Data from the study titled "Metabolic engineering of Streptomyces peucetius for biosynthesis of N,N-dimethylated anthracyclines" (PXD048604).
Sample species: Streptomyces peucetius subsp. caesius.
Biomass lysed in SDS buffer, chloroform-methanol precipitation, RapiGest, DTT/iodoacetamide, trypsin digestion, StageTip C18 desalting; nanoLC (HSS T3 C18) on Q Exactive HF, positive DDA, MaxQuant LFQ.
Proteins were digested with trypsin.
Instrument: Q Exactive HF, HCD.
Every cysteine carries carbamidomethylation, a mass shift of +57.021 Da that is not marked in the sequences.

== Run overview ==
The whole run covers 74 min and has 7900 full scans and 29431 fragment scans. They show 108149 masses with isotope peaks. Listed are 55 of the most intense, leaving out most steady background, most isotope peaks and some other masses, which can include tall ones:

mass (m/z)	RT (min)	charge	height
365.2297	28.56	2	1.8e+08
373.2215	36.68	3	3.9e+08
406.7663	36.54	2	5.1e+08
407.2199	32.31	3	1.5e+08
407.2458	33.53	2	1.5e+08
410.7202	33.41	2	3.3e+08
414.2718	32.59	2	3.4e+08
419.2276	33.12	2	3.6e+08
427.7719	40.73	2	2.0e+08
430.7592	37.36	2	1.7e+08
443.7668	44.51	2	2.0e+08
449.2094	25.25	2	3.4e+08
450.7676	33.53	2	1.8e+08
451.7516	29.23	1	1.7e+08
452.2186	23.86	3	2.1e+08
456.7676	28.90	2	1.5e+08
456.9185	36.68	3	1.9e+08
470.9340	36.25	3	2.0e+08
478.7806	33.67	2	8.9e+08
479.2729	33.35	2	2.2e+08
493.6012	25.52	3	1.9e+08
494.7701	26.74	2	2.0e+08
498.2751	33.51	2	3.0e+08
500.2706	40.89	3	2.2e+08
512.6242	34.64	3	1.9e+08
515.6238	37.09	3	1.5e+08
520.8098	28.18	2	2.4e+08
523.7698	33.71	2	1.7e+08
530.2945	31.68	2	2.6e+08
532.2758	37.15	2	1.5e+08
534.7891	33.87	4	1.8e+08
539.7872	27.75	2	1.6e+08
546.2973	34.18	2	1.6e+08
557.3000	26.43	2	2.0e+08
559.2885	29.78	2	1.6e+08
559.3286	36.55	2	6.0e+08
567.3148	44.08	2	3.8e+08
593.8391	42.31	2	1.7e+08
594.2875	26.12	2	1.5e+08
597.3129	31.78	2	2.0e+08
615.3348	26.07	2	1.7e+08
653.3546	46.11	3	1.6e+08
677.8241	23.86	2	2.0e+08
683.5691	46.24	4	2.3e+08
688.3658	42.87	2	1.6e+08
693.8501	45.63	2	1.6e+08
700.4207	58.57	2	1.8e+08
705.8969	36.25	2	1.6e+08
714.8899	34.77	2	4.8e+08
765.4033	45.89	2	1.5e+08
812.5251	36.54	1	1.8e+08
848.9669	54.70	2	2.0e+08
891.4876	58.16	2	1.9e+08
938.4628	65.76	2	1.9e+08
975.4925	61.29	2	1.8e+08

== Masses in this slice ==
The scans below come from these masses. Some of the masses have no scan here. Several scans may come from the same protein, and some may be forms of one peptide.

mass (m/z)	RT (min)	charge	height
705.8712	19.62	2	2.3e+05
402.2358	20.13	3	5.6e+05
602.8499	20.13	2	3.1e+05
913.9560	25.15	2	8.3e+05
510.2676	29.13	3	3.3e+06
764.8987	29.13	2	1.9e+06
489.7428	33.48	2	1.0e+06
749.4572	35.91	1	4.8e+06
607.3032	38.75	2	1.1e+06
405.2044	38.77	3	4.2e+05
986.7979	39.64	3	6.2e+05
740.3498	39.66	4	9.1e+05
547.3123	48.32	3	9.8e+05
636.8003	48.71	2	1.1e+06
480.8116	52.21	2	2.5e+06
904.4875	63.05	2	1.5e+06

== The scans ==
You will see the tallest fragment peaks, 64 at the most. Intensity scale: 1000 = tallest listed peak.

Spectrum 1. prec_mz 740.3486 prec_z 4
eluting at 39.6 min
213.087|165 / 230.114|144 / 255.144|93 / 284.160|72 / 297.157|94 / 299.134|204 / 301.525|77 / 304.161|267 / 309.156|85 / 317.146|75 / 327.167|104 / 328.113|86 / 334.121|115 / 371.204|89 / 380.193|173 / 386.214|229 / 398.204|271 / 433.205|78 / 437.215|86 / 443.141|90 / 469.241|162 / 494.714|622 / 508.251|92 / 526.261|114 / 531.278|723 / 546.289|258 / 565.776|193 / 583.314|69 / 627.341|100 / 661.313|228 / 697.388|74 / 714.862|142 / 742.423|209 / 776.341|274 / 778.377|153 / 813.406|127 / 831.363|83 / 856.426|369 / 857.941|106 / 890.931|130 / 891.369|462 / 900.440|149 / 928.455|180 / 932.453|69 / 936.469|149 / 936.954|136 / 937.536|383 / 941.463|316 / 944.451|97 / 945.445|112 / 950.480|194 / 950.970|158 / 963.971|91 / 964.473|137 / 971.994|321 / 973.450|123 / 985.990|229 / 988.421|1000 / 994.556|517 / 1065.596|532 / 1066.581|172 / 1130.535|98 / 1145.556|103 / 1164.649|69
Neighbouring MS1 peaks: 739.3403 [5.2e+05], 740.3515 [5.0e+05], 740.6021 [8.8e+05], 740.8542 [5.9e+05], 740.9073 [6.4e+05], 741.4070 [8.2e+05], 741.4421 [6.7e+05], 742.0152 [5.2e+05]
Matches:
* ELRVEGECLSVRPADSTAPDDDLEER [0.99]
Protein: Penicillin acylase family protein (OGH68_15010, A0ABY6I9K5)
Fragment ions: 304.161 y2+, 433.205 y3+, 546.289 y4+, 661.313 y5+, 776.341 y6+, 891.369 y7+, 988.421 y8+, 494.714 y8++, 627.341 b5+, 813.406 b7+, 973.450 b8+, 714.862 b12++, 856.426 b15++, 985.990 b18++, 398.204 b7-H2O++, 890.931 b16-H2O++, 941.463 b17-H2O++, 945.445 a8+, 213.087 internal PD, 328.113 internal PDD, 443.141 internal PDDD

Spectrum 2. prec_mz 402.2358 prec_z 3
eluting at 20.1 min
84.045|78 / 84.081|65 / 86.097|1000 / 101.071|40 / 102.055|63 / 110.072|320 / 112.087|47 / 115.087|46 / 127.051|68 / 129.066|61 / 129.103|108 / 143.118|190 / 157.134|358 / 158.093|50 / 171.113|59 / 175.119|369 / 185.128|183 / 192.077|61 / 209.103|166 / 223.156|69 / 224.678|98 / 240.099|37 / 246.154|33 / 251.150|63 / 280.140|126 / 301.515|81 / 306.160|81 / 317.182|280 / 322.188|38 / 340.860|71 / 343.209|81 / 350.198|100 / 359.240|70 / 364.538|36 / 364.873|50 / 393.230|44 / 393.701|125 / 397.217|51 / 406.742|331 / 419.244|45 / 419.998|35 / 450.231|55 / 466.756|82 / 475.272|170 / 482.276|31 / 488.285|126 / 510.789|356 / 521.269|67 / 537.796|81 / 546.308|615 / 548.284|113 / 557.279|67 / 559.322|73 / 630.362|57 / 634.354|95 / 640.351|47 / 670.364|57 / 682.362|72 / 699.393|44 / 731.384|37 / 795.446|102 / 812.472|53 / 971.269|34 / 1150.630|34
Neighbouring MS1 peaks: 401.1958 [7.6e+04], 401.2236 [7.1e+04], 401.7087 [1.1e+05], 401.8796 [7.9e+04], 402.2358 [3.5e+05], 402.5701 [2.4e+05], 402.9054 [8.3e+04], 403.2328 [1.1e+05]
Matches:
* IAAHLAERPAR [0.99]
Protein: Alpha/beta hydrolase (OGH68_34440, A0ABY6IGB5)
Fragment ions: 175.119 y1+, 246.154 y2+, 343.209 y3+, 699.393 y6+, 350.198 y6++, 812.472 y7+, 406.742 y7++, 475.272 y8++, 317.182 y8+++, 510.789 y9++, 340.860 y9+++, 546.308 y10++, 364.538 y10+++, 185.128 b2+, 393.230 b4+, 158.093 y1-NH3+, 482.276 y4-NH3+, 682.362 y6-NH3+, 795.446 y7-NH3+, 466.756 y8-NH3++, 537.796 y10-NH3++, 157.134 a2+, 209.103 internal AH, 223.156 internal HL-CO, 251.150 internal HL, 280.140 internal AAH, 322.188 internal AHL, 84.045 E-H2O immonium, 86.097 L/I immonium, 102.055 E immonium, 110.072 H immonium, 112.087 R-NH3 immonium

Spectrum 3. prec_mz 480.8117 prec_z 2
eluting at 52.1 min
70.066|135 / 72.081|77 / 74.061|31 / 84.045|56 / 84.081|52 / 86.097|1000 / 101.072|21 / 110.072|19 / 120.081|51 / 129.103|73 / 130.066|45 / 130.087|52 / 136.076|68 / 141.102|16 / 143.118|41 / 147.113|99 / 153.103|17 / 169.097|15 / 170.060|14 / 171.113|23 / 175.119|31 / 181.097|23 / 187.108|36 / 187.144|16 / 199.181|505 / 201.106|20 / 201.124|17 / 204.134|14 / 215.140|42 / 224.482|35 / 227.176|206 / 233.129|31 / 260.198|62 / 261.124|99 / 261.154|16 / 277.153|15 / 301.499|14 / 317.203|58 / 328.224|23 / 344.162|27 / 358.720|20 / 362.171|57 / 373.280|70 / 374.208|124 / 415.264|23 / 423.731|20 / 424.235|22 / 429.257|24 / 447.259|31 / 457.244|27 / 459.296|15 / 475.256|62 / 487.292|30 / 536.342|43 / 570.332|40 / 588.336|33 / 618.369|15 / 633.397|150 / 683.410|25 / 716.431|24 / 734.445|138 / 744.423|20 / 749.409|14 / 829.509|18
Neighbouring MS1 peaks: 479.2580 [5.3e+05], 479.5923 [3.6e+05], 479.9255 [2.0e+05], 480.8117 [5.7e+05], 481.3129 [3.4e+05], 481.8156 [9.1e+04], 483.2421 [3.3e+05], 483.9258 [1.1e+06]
Matches:
* LLTPYLLK [0.99]
Protein: Penicillin acylase family protein (OGH68_15010, A0ABY6I9K5)
Fragment ions: 147.113 y1+, 260.198 y2+, 373.280 y3+, 536.342 y4+, 633.397 y5+, 317.203 y5++, 734.445 y6+, 227.176 b2+, 328.224 b3+, 588.336 b5+, 129.103 y1-H2O+, 130.087 y1-NH3+, 716.431 y6-H2O+, 358.720 y6-H2O++, 829.509 y7-H2O+, 415.264 y7-H2O++, 570.332 b5-H2O+, 683.410 b6-H2O+, 199.181 a2+, 187.144 internal LT-CO, 215.140 internal LT, 233.129 internal PY-CO, 261.124 internal PY, 277.153 internal YL, 344.162 internal TPY-H2O, 362.171 internal TPY, 374.208 internal PYL, 475.256 internal LTPY, 487.292 internal PYLL, 70.066 P immonium, 74.061 T immonium, 84.081 K-NH3 immonium, 86.097 L/I immonium, 136.076 Y immonium

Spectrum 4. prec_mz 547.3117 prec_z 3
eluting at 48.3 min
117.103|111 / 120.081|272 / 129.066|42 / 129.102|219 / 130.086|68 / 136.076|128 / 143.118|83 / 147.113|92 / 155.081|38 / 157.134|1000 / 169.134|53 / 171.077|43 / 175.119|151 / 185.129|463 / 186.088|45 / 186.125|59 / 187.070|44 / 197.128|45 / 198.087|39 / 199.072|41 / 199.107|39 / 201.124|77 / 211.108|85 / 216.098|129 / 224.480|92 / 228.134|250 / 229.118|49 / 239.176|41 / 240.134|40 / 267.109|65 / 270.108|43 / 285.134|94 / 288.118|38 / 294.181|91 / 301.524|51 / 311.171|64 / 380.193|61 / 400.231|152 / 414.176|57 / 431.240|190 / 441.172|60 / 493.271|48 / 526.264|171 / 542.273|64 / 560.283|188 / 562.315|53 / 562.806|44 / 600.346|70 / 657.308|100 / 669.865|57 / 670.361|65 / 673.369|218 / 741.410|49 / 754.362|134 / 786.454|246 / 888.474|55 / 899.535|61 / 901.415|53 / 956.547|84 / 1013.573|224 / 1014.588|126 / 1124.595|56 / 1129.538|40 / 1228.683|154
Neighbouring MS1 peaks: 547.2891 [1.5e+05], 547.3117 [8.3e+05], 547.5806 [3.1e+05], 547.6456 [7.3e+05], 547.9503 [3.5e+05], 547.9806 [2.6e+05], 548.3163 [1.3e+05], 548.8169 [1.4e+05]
Matches:
* AIVQSQGGILLEHFK [0.99]
Protein: Acetoacetate--CoA ligase (OGH68_05660, A0ABY6I2K2)
Fragment ions: 147.113 y1+, 294.181 y2+, 431.240 y3+, 560.283 y4+, 673.369 y5+, 786.454 y6+, 899.535 y7+, 956.547 y8+, 1013.573 y9+, 1228.683 y11+, 185.129 b2+, 129.102 y1-H2O+, 130.086 y1-NH3+, 542.273 y4-H2O+, 562.315 y10-H2O++, 562.806 y10-NH3++, 669.865 y12-H2O++, 670.361 y12-NH3++, 157.134 a2+, 186.088 internal QG, 198.087 internal QS-H2O, 216.098 internal QS, 228.134 internal VQ, 267.109 internal EH, 285.134 internal HF, 380.193 internal LEH, 414.176 internal EHF, 120.081 F immonium

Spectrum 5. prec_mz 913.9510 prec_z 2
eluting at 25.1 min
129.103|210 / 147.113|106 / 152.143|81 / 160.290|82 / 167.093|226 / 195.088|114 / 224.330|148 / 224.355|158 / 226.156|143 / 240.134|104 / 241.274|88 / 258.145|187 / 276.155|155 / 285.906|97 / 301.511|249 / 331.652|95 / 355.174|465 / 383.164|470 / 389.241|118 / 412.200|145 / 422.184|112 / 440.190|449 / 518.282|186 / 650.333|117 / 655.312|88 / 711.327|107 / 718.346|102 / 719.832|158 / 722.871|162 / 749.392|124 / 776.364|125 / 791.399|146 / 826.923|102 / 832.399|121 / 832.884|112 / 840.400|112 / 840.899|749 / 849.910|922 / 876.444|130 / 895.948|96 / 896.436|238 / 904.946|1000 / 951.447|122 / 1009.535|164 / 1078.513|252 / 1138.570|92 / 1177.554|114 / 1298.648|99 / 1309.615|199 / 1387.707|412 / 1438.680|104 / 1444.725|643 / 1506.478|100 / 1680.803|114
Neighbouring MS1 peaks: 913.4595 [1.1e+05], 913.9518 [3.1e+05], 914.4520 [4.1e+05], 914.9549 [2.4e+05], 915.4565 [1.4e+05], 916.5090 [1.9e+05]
Matches:
* STGHGPLVSDRSDELEK [0.99]
Protein: Penicillin acylase family protein (OGH68_15010, A0ABY6I9K5)
Fragment ions: 147.113 y1+, 276.155 y2+, 389.241 y3+, 518.282 y4+, 876.444 y7+, 1078.513 y9+, 1177.554 y10+, 1387.707 y12+, 1444.725 y13+, 722.871 y13++, 791.399 y14++, 383.164 b4+, 440.190 b5+, 650.333 b7+, 749.392 b8+, 951.447 b10+, 1309.615 b13+, 655.312 b13++, 1438.680 b14+, 719.832 b14++, 776.364 b15++, 1680.803 b16+, 840.899 b16++, 129.103 y1-H2O+, 258.145 y2-H2O+, 422.184 b5-H2O+, 711.327 b14-NH3++, 355.174 a4+, 904.946 p-H2O++, 167.093 internal GH-CO, 195.088 internal GH

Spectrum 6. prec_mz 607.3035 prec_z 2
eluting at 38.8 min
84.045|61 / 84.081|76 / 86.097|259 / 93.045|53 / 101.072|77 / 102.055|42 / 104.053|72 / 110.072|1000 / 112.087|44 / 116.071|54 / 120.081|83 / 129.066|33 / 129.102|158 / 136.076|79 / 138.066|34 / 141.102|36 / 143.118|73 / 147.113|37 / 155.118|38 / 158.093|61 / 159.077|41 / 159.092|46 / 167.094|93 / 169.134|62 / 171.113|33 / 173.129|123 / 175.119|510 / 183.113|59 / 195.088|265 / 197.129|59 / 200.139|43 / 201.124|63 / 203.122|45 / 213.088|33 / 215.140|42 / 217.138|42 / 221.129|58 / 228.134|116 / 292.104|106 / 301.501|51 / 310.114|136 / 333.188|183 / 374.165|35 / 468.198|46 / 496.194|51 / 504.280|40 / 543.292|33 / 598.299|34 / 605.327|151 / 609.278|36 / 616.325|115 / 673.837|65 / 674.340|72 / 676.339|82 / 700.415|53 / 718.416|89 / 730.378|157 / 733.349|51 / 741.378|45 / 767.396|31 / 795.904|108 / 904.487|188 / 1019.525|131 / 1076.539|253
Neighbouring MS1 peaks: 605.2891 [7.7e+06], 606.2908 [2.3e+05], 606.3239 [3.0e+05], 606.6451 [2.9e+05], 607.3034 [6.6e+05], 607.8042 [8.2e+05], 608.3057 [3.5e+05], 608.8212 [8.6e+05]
Matches:
* HGDWITITDR [0.99]
Protein: Acetoacetate--CoA ligase (OGH68_05660, A0ABY6I2K2)
Fragment ions: 175.119 y1+, 504.280 y4+, 605.327 y5+, 718.416 y6+, 904.487 y7+, 1019.525 y8+, 1076.539 y9+, 195.088 b2+, 310.114 b3+, 496.194 b4+, 609.278 b5+, 158.093 y1-NH3+, 374.165 y3-NH3+, 292.104 b3-H2O+, 167.094 a2+, 468.198 a4+, 598.299 p-H2O++, 197.129 internal IT-H2O, 215.140 internal IT, 86.097 L/I immonium, 110.072 H immonium, 112.087 R-NH3 immonium, 159.092 W immonium

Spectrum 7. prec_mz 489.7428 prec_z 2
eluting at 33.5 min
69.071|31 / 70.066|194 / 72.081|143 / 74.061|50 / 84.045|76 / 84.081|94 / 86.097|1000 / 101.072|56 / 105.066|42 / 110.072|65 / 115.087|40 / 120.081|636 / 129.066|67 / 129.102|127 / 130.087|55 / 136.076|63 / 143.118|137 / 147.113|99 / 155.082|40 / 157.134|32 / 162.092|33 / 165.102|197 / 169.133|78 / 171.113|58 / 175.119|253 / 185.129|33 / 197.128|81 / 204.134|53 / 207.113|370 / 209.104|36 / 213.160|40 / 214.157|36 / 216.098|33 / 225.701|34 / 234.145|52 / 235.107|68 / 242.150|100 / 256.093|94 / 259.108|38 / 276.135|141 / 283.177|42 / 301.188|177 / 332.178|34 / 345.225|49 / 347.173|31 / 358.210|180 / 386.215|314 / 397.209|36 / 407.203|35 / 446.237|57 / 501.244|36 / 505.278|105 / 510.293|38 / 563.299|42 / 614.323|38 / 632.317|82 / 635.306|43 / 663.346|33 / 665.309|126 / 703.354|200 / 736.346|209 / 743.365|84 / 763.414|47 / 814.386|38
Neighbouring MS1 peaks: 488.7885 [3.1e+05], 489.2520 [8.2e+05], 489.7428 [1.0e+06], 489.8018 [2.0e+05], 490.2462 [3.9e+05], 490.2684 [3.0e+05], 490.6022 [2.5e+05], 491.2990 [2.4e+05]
Matches:
* FQAWAAER [0.98]
Protein: Acetoacetate--CoA ligase (OGH68_05660, A0ABY6I2K2)
Fragment ions: 175.119 y1+, 446.237 y4+, 632.317 y5+, 703.354 y6+, 276.135 b2+, 347.173 b3+, 814.386 y7-NH3+, 407.203 y7-H2O++, 259.108 b2-NH3+, 84.045 E-H2O immonium, 101.072 Q immonium, 120.081 F immonium

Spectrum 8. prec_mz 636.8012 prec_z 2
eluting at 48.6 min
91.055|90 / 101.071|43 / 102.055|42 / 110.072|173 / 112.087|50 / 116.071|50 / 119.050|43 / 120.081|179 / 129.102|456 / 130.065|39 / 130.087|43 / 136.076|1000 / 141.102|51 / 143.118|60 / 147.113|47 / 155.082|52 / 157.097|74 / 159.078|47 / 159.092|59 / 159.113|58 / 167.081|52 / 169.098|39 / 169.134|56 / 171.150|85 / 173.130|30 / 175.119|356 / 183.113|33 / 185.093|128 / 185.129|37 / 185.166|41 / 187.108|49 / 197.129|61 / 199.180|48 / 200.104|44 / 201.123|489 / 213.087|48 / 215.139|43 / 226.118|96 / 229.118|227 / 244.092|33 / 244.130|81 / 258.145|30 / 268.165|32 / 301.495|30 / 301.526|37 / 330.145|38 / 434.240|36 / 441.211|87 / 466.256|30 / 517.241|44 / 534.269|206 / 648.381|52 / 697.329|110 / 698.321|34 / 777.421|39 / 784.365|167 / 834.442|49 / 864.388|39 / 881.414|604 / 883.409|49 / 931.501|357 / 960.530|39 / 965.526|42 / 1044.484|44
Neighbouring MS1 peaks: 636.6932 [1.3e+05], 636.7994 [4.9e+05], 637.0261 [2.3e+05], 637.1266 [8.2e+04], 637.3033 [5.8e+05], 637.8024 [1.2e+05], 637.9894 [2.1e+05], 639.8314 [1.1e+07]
Matches:
* DLYPSYPFDR [0.99]
Protein: Penicillin acylase family protein (OGH68_15010, A0ABY6I9K5)
Fragment ions: 175.119 y1+, 534.269 y4+, 697.329 y5+, 784.365 y6+, 881.414 y7+, 441.211 y7++, 1044.484 y8+, 229.118 b2+, 517.241 y4-NH3+, 864.388 y7-NH3+, 201.123 a2+, 157.097 internal PS-CO, 167.081 internal PS-H2O, 185.093 internal PS, 112.087 R-NH3 immonium, 120.081 F immonium, 136.076 Y immonium

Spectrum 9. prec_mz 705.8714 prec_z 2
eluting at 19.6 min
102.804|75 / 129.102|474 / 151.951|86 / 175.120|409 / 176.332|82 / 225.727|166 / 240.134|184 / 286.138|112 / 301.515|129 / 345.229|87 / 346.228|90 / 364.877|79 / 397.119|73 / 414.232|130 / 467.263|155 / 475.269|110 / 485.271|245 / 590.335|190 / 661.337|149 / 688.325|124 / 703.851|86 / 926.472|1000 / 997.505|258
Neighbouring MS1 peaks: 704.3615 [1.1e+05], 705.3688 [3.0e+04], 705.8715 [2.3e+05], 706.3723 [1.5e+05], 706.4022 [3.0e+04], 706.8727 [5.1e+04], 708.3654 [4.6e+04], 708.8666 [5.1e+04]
Matches:
* VGEKAPVSNAAPDR [0.90]
Protein: Penicillin acylase family protein (OGH68_15010, A0ABY6I9K5)
Fragment ions: 175.120 y1+, 926.472 y9+, 997.505 y10+, 286.138 b3+, 414.232 b4+, 485.271 b5+, 467.263 b5-H2O+, 129.102 a2+, 240.134 internal AAP

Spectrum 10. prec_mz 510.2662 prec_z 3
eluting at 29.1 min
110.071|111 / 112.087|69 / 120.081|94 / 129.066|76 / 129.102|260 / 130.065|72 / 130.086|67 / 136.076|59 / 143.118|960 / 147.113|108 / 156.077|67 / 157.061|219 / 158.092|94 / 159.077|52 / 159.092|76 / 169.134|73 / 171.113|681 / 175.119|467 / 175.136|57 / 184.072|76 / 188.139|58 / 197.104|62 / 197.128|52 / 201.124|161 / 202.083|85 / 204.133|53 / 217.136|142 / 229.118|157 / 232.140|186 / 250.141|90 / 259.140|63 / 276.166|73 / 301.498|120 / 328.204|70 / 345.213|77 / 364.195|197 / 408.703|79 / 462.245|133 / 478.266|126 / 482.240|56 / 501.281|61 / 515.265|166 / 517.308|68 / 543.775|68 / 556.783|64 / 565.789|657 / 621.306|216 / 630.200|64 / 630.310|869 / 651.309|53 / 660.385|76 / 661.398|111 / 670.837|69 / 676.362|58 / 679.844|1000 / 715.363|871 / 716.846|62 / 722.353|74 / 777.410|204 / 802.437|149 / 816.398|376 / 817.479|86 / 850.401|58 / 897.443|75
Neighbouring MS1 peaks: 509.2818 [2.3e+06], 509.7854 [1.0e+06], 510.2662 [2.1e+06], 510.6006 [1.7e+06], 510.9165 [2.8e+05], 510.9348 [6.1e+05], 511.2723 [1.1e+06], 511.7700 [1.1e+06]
Matches:
* VAVETGRPQEWTR [0.99]
Fragment ions: 175.119 y1+, 276.166 y2+, 462.245 y3+, 816.398 y6+, 408.703 y6++, 515.265 y8++, 565.789 y9++, 630.310 y10++, 679.844 y11++, 715.363 y12++, 171.113 b2+, 158.092 y1-NH3+, 259.140 y2-NH3+, 556.783 y9-H2O++, 621.306 y10-H2O++, 670.837 y11-H2O++, 143.118 a2+, 159.077 internal TG, 201.124 internal VE-CO, 229.118 internal VE, 112.087 R-NH3 immonium, 159.092 W immonium

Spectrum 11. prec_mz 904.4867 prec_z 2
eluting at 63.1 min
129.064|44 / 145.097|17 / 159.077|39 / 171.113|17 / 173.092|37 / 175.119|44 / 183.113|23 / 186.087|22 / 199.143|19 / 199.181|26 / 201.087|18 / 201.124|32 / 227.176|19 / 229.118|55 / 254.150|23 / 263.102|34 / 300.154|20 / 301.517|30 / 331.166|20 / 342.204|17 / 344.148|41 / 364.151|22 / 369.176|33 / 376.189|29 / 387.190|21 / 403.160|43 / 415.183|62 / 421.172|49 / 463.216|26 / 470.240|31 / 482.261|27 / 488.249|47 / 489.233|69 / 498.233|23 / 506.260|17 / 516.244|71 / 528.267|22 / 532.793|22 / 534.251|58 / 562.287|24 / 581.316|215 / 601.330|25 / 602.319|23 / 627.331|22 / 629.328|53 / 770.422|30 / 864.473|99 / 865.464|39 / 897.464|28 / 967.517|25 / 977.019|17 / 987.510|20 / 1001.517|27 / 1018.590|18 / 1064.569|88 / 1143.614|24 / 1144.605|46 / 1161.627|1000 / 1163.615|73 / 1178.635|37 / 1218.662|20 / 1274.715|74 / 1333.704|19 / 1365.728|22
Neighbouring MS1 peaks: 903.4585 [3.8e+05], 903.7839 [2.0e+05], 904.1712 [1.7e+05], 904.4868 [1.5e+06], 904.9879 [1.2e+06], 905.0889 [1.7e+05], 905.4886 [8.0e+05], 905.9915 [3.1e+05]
Matches:
* GTFDLLPPSSATYLAVR [0.90]
Fragment ions: 175.119 y1+, 967.517 y9+, 1064.569 y10+, 532.793 y10++, 1161.627 y11+, 581.316 y11++, 1274.715 y12+, 159.077 b2+, 421.172 b4+, 534.251 b5+, 1143.614 y11-H2O+, 1144.605 y11-NH3+, 403.160 b4-H2O+, 516.244 b5-H2O+, 629.328 b6-H2O+, 506.260 a5+, 145.097 internal AT-CO, 171.113 internal AV, 173.092 internal AT, 199.181 internal LL-CO, 201.124 internal DL-CO, 227.176 internal LL, 229.118 internal DL, 263.102 internal FD, 342.204 internal DLL, 364.151 internal TFD, 369.176 internal PPSS, 376.189 internal FDL

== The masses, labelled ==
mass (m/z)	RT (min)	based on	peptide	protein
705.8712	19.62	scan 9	VGEKAPVSNAAPDR	Penicillin acylase family protein (A0ABY6I9K5)
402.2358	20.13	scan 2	IAAHLAERPAR	Alpha/beta hydrolase (A0ABY6IGB5)
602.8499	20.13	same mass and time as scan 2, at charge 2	IAAHLAERPAR	Alpha/beta hydrolase (A0ABY6IGB5)
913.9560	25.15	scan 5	STGHGPLVSDRSDELEK	Penicillin acylase family protein (A0ABY6I9K5)
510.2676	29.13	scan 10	VAVETGRPQEWTR	-
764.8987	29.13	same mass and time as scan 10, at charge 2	VAVETGRPQEWTR	-
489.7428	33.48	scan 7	FQAWAAER	Acetoacetate--CoA ligase (A0ABY6I2K2)
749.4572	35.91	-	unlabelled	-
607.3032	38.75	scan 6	HGDWITITDR	Acetoacetate--CoA ligase (A0ABY6I2K2)
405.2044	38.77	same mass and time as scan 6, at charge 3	HGDWITITDR	Acetoacetate--CoA ligase (A0ABY6I2K2)
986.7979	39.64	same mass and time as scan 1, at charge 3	ELRVEGECLSVRPADSTAPDDDLEER	Penicillin acylase family protein (A0ABY6I9K5)
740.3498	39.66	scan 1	ELRVEGECLSVRPADSTAPDDDLEER	Penicillin acylase family protein (A0ABY6I9K5)
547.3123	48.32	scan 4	AIVQSQGGILLEHFK	Acetoacetate--CoA ligase (A0ABY6I2K2)
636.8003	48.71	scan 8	DLYPSYPFDR	Penicillin acylase family protein (A0ABY6I9K5)
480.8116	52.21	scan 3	LLTPYLLK	Penicillin acylase family protein (A0ABY6I9K5)
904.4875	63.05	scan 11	GTFDLLPPSSATYLAVR	-

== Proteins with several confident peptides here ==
- Scans 1, 3, 5, 8 and 9: 5 peptides of Penicillin acylase family protein (OGH68_15010, A0ABY6I9K5). These scans cover residues 228-237, 445-475, 644-651 and 702-727 of its 932 residues.
- Scans 4, 6 and 7: 3 peptides of Acetoacetate--CoA ligase (OGH68_05660, A0ABY6I2K2). These scans cover residues 26-33, 284-298 and 506-515 of its 673 residues.